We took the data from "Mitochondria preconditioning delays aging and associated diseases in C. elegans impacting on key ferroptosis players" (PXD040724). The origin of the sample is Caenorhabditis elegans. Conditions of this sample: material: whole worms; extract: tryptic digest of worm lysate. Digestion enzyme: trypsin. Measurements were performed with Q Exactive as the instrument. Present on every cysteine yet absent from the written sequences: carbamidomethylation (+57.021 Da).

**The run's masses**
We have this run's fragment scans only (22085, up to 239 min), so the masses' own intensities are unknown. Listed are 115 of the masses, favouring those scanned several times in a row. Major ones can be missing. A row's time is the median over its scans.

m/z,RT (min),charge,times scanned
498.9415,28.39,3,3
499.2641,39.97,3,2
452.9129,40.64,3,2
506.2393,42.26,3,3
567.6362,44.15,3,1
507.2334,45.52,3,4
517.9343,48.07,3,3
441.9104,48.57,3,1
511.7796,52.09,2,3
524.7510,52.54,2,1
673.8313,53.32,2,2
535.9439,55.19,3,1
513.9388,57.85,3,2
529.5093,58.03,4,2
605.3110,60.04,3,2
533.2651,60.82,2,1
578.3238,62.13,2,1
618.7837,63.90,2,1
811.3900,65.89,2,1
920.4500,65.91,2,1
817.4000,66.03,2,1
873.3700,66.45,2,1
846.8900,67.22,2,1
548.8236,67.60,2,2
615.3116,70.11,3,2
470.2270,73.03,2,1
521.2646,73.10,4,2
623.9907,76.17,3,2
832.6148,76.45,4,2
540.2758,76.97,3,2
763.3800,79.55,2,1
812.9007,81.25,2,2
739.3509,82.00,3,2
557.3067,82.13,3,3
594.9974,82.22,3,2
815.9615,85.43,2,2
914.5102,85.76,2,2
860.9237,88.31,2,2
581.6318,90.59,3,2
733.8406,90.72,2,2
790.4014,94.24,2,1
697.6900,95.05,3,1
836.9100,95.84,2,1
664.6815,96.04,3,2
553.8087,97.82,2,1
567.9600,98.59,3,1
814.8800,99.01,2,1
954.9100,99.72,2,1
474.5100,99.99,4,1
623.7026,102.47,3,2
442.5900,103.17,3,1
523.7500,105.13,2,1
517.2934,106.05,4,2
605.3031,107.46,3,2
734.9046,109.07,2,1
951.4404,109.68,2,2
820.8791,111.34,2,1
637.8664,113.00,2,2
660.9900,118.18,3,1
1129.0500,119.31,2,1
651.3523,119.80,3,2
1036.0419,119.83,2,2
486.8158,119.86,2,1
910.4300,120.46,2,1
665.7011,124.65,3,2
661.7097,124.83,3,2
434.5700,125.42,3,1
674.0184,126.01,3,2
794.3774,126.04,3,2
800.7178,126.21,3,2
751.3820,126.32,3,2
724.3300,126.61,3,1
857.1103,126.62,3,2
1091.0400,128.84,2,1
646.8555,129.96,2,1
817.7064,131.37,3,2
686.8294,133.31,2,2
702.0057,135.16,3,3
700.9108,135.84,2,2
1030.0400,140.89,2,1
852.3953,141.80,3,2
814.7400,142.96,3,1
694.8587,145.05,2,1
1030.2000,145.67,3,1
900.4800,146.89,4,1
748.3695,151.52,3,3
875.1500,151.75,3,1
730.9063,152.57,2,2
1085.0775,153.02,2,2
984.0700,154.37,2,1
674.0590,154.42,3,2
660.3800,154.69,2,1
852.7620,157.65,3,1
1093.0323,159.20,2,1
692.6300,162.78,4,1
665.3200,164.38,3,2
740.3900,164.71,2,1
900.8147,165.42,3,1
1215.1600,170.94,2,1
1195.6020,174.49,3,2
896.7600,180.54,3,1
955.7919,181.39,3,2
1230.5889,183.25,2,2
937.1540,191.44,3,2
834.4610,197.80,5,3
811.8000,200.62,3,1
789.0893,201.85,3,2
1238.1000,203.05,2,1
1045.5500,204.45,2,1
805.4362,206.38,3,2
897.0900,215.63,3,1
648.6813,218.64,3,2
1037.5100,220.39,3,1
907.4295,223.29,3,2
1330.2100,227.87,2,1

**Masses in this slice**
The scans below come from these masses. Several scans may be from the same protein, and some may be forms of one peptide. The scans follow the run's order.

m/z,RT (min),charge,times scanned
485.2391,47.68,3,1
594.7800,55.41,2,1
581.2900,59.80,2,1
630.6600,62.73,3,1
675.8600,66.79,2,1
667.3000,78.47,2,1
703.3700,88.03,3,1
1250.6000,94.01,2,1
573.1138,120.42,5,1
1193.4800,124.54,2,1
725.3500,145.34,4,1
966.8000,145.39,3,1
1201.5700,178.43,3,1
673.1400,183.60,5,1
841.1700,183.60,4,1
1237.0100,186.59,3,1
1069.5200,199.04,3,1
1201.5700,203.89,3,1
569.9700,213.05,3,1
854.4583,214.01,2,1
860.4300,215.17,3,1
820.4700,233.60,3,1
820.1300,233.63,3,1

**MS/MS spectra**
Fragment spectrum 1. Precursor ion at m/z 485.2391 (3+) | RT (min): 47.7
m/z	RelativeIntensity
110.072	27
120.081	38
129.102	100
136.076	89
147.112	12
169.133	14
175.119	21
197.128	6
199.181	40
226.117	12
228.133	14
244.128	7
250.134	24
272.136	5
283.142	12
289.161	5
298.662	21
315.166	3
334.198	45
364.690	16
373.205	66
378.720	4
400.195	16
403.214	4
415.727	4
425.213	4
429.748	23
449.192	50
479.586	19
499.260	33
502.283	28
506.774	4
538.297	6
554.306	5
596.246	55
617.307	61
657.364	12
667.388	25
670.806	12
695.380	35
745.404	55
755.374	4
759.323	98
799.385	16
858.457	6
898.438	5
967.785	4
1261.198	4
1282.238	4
Top candidate: LNRDPVYFCNR 0.99
Source protein: SGTA homodimerisation domain-containing protein (sgt-1, Q21746)
Fragment matches: 120.081 [imm(F)]; 136.076 [imm(Y)]; 175.119 [y1]; 228.133 [b2]; 250.134 [b4^2+]; 272.136 [y2-NH3]; 289.161 [y2]; 298.662 [b5^2+]; 449.192 [y3]; 499.260 [b4]; 667.388 [a6]; 670.806 [y10^2+]; 695.380 [b6]; 759.323 [y5]

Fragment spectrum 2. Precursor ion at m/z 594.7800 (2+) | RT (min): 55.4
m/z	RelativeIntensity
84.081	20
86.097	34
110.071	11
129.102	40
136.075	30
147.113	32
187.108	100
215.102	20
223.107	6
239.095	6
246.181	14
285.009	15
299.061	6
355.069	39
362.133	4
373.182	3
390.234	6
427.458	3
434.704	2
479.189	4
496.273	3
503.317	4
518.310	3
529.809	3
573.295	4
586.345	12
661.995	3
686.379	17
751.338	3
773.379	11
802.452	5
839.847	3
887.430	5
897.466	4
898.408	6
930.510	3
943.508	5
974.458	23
Top candidate: DVSNYNSYVK 0.99
Source protein: cAMP-dependent protein kinase regulatory subunit (kin-2, P30625)
Fragment matches: 84.081 [imm(K-NH3)]; 129.102 [y1-H2O]; 136.075 [imm(Y)]; 147.113 [y1]; 187.108 [a2]; 215.102 [b2]; 246.181 [y2]; 479.189 [internal-SNYN]; 496.273 [y4]; 773.379 [y6]; 887.430 [y7]; 974.458 [y8]

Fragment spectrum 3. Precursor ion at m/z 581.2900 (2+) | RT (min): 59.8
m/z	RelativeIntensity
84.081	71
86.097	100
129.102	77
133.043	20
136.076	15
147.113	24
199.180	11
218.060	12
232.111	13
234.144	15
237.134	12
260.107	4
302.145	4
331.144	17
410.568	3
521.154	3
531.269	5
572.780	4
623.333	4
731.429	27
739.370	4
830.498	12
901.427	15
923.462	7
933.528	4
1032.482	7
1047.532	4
Top candidate: KMYDEFLSK selected as M+1 0.99
Source protein: cAMP-dependent protein kinase regulatory subunit (kin-2, P30625)
Fragment matches: 84.081 [imm(K-NH3)]; 86.097 [imm(L/I)]; 129.102 [y1-H2O]; 136.076 [imm(Y)]; 147.113 [y1]; 234.144 [y2]; 623.333 [y5]; 901.427 [y7]; 1032.482 [y8]

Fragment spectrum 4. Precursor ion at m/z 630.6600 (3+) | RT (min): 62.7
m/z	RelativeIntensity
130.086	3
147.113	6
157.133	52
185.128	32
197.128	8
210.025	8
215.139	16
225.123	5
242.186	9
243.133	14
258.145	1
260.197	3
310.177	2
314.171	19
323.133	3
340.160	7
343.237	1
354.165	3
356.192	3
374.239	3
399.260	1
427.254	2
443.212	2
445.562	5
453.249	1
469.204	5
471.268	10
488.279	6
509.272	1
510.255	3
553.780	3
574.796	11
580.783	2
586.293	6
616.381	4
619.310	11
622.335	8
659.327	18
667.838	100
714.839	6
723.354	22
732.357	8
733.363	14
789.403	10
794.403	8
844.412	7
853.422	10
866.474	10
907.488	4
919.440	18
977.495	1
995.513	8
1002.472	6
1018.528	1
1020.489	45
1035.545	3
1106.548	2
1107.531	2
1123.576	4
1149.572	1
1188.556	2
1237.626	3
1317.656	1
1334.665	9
Top candidate: ALELEPNQESYKNNLK 0.99
Source protein: SGTA homodimerisation domain-containing protein (sgt-1, Q21746)
Fragment matches: 130.086 [y1-NH3]; 147.113 [y1]; 157.133 [a2]; 185.128 [b2]; 215.139 [internal-LE-CO]; 225.123 [internal-LE-H2O]; 242.186 [y2-H2O]; 243.133 [internal-LE]; 260.197 [y2]; 314.171 [b3]; 340.160 [internal-PNQ]; 374.239 [y3]; 399.260 [a4]; 427.254 [b4]; 469.204 [internal-EPNQ]; 488.279 [y4]; 553.780 [y9-NH3^2+]; 616.381 [y5]; 619.310 [y10^2+]; 659.327 [y11-NH3^2+]; 667.838 [y11^2+]; 723.354 [y12-H2O^2+]; 732.357 [y12^2+]; 844.412 [y14-H2O^2+]; 853.422 [y14^2+]; 866.474 [y7]; 977.495 [y8-H2O]; 995.513 [y8]; 1106.548 [y9-NH3]; 1123.576 [y9]; 1237.626 [y10]; 1317.656 [y11-NH3]; 1334.665 [y11]

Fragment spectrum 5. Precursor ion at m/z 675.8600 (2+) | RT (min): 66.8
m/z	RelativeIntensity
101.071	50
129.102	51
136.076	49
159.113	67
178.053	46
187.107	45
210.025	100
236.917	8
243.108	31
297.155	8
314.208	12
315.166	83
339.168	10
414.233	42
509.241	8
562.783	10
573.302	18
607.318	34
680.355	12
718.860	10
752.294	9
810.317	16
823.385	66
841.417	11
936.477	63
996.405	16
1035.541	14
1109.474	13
Top candidate: no peptide assigned

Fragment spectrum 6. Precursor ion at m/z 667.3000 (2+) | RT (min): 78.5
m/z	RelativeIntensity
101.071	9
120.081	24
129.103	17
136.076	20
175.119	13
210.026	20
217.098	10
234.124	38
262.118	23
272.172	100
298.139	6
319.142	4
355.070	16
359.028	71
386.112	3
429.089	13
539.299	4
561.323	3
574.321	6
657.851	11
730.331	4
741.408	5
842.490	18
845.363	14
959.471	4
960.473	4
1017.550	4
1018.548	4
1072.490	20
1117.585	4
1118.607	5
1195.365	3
Top candidate: NFGGIDVDEDPR 0.90
Source protein: COP9 signalosome complex subunit 1 (csn-1, Q9GS00)
Fragment matches: 120.081 [imm(F)]; 175.119 [y1]; 234.124 [a2]; 262.118 [b2]; 272.172 [y2]; 319.142 [b3]; 730.331 [y6]; 845.363 [y7]; 1072.490 [y10]

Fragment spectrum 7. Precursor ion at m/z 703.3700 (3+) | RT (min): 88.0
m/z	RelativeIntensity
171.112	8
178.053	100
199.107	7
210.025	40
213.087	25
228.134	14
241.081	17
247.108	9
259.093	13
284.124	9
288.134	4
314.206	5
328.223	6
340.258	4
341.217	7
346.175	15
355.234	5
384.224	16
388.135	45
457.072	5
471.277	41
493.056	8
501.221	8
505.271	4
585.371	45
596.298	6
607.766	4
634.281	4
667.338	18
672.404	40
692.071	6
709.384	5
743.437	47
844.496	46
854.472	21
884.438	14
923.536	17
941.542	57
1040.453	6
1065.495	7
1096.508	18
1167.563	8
Top candidate: [+42.0106]-SEEIKPSAPDAPTASPIVTR 0.99
Source protein: SGTA homodimerisation domain-containing protein (sgt-1, Q21746)
Fragment matches: 171.112 [internal-PT-CO]; 199.107 [internal-PT]; 213.087 [internal-PD]; 241.081 [b2-H2O]; 259.093 [b2]; 284.124 [internal-APD]; 314.206 [internal-IVT]; 384.224 [internal-KPSA]; 388.135 [b3]; 471.277 [y9^2+]; 501.221 [b4]; 585.371 [y5]; 672.404 [y6]; 743.437 [y7]; 844.496 [y8]; 884.438 [b8]; 923.536 [y9-H2O]; 941.542 [y9]; 1096.508 [b10]; 1167.563 [b11]

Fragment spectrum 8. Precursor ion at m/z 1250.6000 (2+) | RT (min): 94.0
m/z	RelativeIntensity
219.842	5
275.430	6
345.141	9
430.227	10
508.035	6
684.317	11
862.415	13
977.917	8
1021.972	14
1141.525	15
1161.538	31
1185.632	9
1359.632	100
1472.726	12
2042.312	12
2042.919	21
Top candidate: SAEGLPEGESALPTPSDSDISQANK 0.90
Source protein: SGTA homodimerisation domain-containing protein (sgt-1, Q21746)
Fragment matches: 345.141 [b4]; 684.317 [b7]; 862.415 [y8]; 1021.972 [y20^2+]; 1141.525 [b12]; 1161.538 [y11]; 1359.632 [y13]; 1472.726 [y14]; 2042.919 [y20]

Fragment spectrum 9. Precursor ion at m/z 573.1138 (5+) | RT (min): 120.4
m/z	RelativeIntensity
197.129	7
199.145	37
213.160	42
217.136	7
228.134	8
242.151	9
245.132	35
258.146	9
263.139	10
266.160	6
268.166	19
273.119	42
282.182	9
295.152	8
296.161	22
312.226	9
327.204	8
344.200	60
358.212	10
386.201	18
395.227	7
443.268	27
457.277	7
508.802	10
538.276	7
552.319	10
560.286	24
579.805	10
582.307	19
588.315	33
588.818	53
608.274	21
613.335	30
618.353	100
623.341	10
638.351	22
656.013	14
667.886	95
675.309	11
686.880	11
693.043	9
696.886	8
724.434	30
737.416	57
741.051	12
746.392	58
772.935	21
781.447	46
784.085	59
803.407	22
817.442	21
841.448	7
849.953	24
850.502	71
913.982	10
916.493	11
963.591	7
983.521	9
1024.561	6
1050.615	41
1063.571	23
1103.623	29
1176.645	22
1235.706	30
Top candidate: EAIVVLCIHKPDNPVLFLKDHFEK 0.99
Source protein: cAMP-dependent protein kinase regulatory subunit (kin-2, P30625)
Fragment matches: 258.146 [y2-H2O]; 296.161 [b3-H2O]; 312.226 [internal-IVV]; 395.227 [b4-H2O]; 560.286 [y4]; 588.818 [y9^2+]; 638.351 [y10^2+]; 675.309 [y5]; 686.880 [y11^2+]; 693.043 [y17^3+]; 746.392 [y18^3+]; 784.085 [y19^3+]; 803.407 [y6]; 841.448 [y14-NH3^2+]; 849.953 [y14^2+]; 913.982 [y15^2+]; 916.493 [y7]; 1063.571 [y8]; 1176.645 [y9]
Probable co-eluting peptide: SANLVGQSIIGYLEKK (3+), giving 273.119 [b3]; 386.201 [b4]; 737.416 [y6]; 850.502 [y7]; 963.591 [y8]; 1050.615 [y9]; 1235.706 [y11]

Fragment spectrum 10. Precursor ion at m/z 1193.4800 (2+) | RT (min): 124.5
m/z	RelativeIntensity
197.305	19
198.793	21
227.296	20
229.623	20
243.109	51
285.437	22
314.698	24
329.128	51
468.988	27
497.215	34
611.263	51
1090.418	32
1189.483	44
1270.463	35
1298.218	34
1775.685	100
Top candidate: APCPANPNMDEVWCCPMIHS 0.90
Source protein: Toxin (spex-3, Q9BKX4)
Fragment matches: 243.109 [y2]; 329.128 [b3]; 497.215 [b5]; 611.263 [b6]; 1090.418 [y8]; 1189.483 [y9]; 1775.685 [y14]

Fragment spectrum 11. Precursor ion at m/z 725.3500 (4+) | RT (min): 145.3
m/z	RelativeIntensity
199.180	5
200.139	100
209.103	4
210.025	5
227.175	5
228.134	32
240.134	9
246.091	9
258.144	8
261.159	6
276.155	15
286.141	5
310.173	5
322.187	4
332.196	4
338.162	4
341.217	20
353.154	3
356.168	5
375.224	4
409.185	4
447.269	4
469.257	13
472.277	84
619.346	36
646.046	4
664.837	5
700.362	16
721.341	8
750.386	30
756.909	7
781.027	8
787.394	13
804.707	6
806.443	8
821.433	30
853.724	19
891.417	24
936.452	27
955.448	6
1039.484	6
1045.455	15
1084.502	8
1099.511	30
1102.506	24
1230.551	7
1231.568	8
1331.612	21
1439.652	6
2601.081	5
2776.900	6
Top candidate: NLLFAHLEEDEQKTMYDAMFPVEK 0.99
Source protein: cAMP-dependent protein kinase regulatory subunit (kin-2, P30625)
Fragment matches: 199.180 [internal-LL-CO]; 200.139 [a2]; 209.103 [internal-AH]; 227.175 [internal-LL]; 228.134 [b2]; 258.144 [y2-H2O]; 261.159 [internal-LF]; 276.155 [y2]; 310.173 [y5^2+]; 322.187 [internal-AHL]; 332.196 [internal-LFA]; 341.217 [b3]; 375.224 [y3]; 469.257 [internal-LFAH]; 472.277 [y4]; 619.346 [y5]; 721.341 [y12-H2O^2+]; 750.386 [y6]; 821.433 [y7]; 891.417 [b15-H2O^2+]; 936.452 [y8]; 1039.484 [b17^2+]; 1045.455 [y17^2+]; 1099.511 [y9]; 1230.551 [y10]; 1331.612 [y11]

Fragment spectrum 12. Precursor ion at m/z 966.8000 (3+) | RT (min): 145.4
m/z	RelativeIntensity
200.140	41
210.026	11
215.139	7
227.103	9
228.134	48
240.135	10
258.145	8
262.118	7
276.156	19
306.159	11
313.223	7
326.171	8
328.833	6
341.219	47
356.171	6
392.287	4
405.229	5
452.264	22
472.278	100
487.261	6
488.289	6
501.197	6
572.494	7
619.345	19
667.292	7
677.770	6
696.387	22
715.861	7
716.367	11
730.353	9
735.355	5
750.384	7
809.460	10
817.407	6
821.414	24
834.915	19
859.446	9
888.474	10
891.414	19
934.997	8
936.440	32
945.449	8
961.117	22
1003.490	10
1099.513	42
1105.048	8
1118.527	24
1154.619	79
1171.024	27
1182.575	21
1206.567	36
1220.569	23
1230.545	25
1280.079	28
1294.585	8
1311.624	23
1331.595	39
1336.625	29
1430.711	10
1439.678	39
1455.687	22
Same neutral mass as scan 11, at another charge and at about the same time. Shared peaks include scan 11's y4, y5, y6, y7, y8, y9, y10 and y11.
Top candidate: NLLFAHLEEDEQKTMYDAMFPVEK 0.99
Source protein: cAMP-dependent protein kinase regulatory subunit (kin-2, P30625)
Fragment matches: 200.140 [a2]; 228.134 [b2]; 258.145 [y2-H2O]; 276.156 [y2]; 313.223 [a3]; 326.171 [internal-PVE]; 341.219 [b3]; 356.171 [internal-FAH]; 405.229 [b7^2+]; 472.278 [y4]; 488.289 [b4]; 619.345 [y5]; 696.387 [b6]; 730.353 [y12^2+]; 750.384 [y6]; 809.460 [b7]; 821.414 [y7]; 834.915 [b14^2+]; 891.414 [b15-H2O^2+]; 936.440 [y8]; 961.117 [prec-NH3^3+]; 1099.513 [y9]; 1182.575 [b10]; 1230.545 [y10]; 1294.585 [b11-NH3]; 1311.624 [b11]; 1331.595 [y11]; 1439.678 [b12]

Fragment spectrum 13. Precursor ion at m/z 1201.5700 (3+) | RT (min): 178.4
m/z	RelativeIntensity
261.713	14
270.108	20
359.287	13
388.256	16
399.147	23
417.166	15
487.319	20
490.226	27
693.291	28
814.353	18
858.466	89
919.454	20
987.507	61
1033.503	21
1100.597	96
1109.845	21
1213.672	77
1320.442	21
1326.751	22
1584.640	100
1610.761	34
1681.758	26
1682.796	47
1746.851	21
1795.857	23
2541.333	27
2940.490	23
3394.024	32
Top candidate: CDFEPGTHVVEQGQPGDEFFIILEGEANVLQK 0.90
Source protein: cAMP-dependent protein kinase regulatory subunit (kin-2, P30625)
Fragment matches: 270.108 [internal-PGD]; 388.256 [y3]; 399.147 [internal-PGDE]; 487.319 [y4]; 693.291 [internal-PGDEFF]; 858.466 [y8]; 987.507 [y9]; 1100.597 [y10]; 1213.672 [y11]; 1326.751 [y12]; 1681.758 [b15]

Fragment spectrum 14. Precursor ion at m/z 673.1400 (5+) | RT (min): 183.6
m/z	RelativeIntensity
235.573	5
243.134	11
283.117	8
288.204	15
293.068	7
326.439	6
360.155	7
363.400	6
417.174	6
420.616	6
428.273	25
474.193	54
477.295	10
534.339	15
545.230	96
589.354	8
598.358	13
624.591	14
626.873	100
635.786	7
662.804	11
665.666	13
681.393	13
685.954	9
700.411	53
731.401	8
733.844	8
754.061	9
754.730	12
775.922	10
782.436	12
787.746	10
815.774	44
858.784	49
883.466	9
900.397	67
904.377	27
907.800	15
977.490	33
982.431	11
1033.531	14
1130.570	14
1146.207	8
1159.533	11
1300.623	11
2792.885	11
Top candidate: RSDDAPFDVVGHLGMSDYFGEIALLLDRPR 0.90
Source protein: cAMP-dependent protein kinase regulatory subunit (kin-2, P30625)
Fragment matches: 243.134 [internal-EI]; 360.155 [internal-PFD]; 428.273 [y3]; 474.193 [b4]; 477.295 [y8^2+]; 545.230 [b5]; 589.354 [y10-H2O^2+]; 598.358 [y10^2+]; 626.873 [y11^2+]; 700.411 [y12^2+]; 733.844 [b14^2+]; 754.061 [y20^3+]; 900.397 [b17^2+]; 904.377 [b8]; 1033.531 [y18^2+]; 1130.570 [y20^2+]; 1159.533 [b11]

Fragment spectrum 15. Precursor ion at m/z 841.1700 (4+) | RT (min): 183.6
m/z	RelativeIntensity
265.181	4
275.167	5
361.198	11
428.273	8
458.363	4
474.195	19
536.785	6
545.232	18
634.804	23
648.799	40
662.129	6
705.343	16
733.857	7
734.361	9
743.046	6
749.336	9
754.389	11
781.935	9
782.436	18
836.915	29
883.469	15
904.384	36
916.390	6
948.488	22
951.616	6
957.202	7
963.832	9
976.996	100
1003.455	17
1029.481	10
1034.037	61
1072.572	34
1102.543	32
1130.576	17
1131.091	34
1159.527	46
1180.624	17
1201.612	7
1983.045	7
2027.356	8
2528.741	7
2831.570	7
Same neutral mass as scan 14, at another charge and at about the same time. The peaks in common include scan 14's b4, b5, b8, b11, b14^2+, y3 and y20^2+.
Top candidate: RSDDAPFDVVGHLGMSDYFGEIALLLDRPR 0.90
Source protein: cAMP-dependent protein kinase regulatory subunit (kin-2, P30625)
Fragment matches: 428.273 [y3]; 474.195 [b4]; 545.232 [b5]; 648.799 [b12^2+]; 705.343 [b13^2+]; 733.857 [b14^2+]; 734.361 [b14^2+ isotope]; 781.935 [y13^2+]; 836.915 [prec-NH3^4+]; 904.384 [b8]; 948.488 [y16^2+]; 976.996 [y17^2+]; 1003.455 [b9]; 1130.576 [y20^2+]; 1159.527 [b11]

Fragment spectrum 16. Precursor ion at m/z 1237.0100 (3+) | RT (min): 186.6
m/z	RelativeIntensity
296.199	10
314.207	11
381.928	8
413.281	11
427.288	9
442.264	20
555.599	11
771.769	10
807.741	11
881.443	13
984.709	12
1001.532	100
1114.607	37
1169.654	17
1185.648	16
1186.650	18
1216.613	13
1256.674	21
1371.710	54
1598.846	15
Top candidate: none found
Several fragments fit a peptide of similar m/z: ISLLVGDVTIKNPINWQFANIDAALPVAYEPTPK (3+), giving 314.207 [b3]; 442.264 [y4]; 1001.532 [y9]; 1114.607 [y10]; 1185.648 [y11]; 1371.710 [y13]; 1598.846 [y15]

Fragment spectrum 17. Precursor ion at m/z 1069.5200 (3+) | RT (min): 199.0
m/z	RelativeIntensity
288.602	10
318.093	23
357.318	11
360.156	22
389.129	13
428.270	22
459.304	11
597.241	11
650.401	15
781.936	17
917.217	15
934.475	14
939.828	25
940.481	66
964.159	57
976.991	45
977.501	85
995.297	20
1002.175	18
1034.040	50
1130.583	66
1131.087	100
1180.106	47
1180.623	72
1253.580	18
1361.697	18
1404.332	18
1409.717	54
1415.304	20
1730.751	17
Top candidate: unassigned

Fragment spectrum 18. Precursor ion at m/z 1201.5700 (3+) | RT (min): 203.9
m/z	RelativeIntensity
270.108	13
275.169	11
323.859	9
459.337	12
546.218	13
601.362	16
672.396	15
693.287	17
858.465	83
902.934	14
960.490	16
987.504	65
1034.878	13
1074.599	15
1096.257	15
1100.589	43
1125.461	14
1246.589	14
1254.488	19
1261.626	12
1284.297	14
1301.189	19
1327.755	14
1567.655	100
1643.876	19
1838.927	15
The same precursor as scan 13, but 25 min later. The peaks in common include scan 13's y8, y9 and y10.
Top candidate: CDFEPGTHVVEQGQPGDEFFIILEGEANVLQK 0.60 or another sequence or form 0.40
Source protein: cAMP-dependent protein kinase regulatory subunit (kin-2, P30625), if the peptide is right
Fragment matches: 270.108 [internal-PGD]; 275.169 [y2]; 546.218 [internal-PGDEF]; 601.362 [y5]; 672.396 [y6]; 693.287 [internal-PGDEFF]; 858.465 [y8]; 987.504 [y9]; 1100.589 [y10]; 1567.655 [b14-NH3]

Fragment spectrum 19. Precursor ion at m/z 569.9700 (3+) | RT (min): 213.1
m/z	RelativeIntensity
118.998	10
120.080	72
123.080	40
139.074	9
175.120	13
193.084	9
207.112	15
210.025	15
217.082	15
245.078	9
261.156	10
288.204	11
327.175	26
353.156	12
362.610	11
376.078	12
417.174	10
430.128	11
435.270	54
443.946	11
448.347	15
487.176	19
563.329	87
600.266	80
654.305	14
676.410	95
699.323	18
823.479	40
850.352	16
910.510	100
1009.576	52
Top candidate: DEQNLVVSFLQFIR 0.90
Source protein: SGTA homodimerisation domain-containing protein (sgt-1, Q21746)
Fragment matches: 120.080 [imm(F)]; 175.120 [y1]; 217.082 [a2]; 245.078 [b2]; 288.204 [y2]; 435.270 [y3]; 487.176 [b4]; 563.329 [y4]; 600.266 [b5]; 676.410 [y5]; 699.323 [b6]; 823.479 [y6]; 910.510 [y7]; 1009.576 [y8]

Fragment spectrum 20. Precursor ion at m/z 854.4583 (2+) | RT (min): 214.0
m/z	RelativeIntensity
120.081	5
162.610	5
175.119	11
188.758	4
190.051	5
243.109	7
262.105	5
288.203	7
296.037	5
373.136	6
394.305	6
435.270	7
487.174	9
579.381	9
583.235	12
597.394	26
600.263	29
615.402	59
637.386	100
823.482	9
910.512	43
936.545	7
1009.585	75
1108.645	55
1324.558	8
The same neutral mass as scan 19, at another charge. Shared peaks include scan 19's b4, b5, y1, y2, y3, y6, y7 and y8.
Top candidate: DEQNLVVSFLQFIR 0.99
Source protein: SGTA homodimerisation domain-containing protein (sgt-1, Q21746)
Fragment matches: 120.081 [imm(F)]; 175.119 [y1]; 243.109 [internal-QN]; 288.203 [y2]; 373.136 [b3]; 435.270 [y3]; 487.174 [b4]; 583.235 [b5-NH3]; 600.263 [b5]; 823.482 [y6]; 910.512 [y7]; 1009.585 [y8]; 1108.645 [y9]

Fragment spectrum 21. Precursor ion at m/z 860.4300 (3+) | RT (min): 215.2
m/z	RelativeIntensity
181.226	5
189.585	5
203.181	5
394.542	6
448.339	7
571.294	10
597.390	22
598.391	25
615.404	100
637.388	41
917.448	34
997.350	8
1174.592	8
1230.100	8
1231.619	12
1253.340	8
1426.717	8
Top candidate: IGDDIGSAFAMGLVGGSIFQAFGGYK selected as M+1 0.60 or another sequence or form 0.40
Source protein: Probable mitochondrial import inner membrane translocase subunit tim-17B.1 (timm-17B.1, O44477), if the peptide is right
Fragment matches: 571.294 [y5]; 917.448 [y8]; 1174.592 [y11]; 1231.619 [y12]; 1426.717 [y14-NH3]

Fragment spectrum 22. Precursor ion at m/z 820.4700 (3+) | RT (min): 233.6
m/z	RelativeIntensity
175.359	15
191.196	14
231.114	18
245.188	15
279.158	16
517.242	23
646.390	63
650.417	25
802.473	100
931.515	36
Top candidate: VMAGSAILGSVILAMIEGVGLVTTR selected as M+1 0.60 or another sequence or form 0.40
Source protein: Probable mitochondrial import inner membrane translocase subunit tim-17B.1 (timm-17B.1, O44477), if the peptide is right
Fragment matches: 231.114 [b2]; 517.242 [b6]; 646.390 [y6]; 802.473 [y8]; 931.515 [y9]

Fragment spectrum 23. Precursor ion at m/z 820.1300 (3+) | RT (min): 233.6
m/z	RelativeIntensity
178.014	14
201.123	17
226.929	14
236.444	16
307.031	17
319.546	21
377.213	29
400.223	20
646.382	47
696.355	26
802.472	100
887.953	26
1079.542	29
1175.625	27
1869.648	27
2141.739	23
Top candidate: VMAGSAILGSVILAMIEGVGLVTTR 0.60 or another sequence or form 0.40
Source protein: Probable mitochondrial import inner membrane translocase subunit tim-17B.1 (timm-17B.1, O44477), if the peptide is right
Fragment matches: 201.123 [internal-VT]; 377.213 [y3]; 646.382 [y6]; 802.472 [y8]; 1175.625 [y11]

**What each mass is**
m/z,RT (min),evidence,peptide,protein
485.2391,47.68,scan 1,LNRDPVYFCNR,sgt-1
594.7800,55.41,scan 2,DVSNYNSYVK,kin-2
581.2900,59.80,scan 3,KMYDEFLSK selected as M+1,kin-2
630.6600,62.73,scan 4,ALELEPNQESYKNNLK,sgt-1
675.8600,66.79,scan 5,unknown,-
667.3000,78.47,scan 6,NFGGIDVDEDPR,csn-1
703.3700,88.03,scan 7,[+42.0106]-SEEIKPSAPDAPTASPIVTR,sgt-1
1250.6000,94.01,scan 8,SAEGLPEGESALPTPSDSDISQANK,sgt-1
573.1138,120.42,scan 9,EAIVVLCIHKPDNPVLFLKDHFEK,kin-2
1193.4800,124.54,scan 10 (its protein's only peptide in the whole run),APCPANPNMDEVWCCPMIHS,spex-3 (rests on one peptide)
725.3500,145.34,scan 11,NLLFAHLEEDEQKTMYDAMFPVEK,kin-2
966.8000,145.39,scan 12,NLLFAHLEEDEQKTMYDAMFPVEK,kin-2
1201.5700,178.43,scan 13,CDFEPGTHVVEQGQPGDEFFIILEGEANVLQK,kin-2
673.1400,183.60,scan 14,RSDDAPFDVVGHLGMSDYFGEIALLLDRPR,kin-2
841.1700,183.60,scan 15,RSDDAPFDVVGHLGMSDYFGEIALLLDRPR,kin-2
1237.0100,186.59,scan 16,unknown,-
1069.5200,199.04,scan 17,unknown,-
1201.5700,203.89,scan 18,CDFEPGTHVVEQGQPGDEFFIILEGEANVLQK (uncertain),"kin-2, if the peptide is right"
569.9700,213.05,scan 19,DEQNLVVSFLQFIR,sgt-1
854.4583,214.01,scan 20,DEQNLVVSFLQFIR,sgt-1
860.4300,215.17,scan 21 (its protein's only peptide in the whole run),IGDDIGSAFAMGLVGGSIFQAFGGYK selected as M+1 (uncertain),"timm-17B.1, if the peptide is right (rests on one peptide)"
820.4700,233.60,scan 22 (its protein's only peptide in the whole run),VMAGSAILGSVILAMIEGVGLVTTR selected as M+1 (uncertain),"timm-17B.1, if the peptide is right (rests on one peptide)"
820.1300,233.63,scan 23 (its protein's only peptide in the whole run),VMAGSAILGSVILAMIEGVGLVTTR (uncertain),"timm-17B.1, if the peptide is right (rests on one peptide)"

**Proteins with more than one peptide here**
- Scans 1, 4, 7, 8, 19 and 20: 5 peptides of SGTA homodimerisation domain-containing protein (sgt-1, Q21746). These scans cover residues 2-35, 83-107, 134-144 and 198-213 of its 337 residues.
- Scans 2, 3, 9, 11, 12, 13, 14 and 15: 6 peptides of cAMP-dependent protein kinase regulatory subunit (kin-2, P30625). These scans cover residues 28-51, 120-143, 229-237, 259-320 and 354-363 of its 366 residues. Scan 18 may belong here too.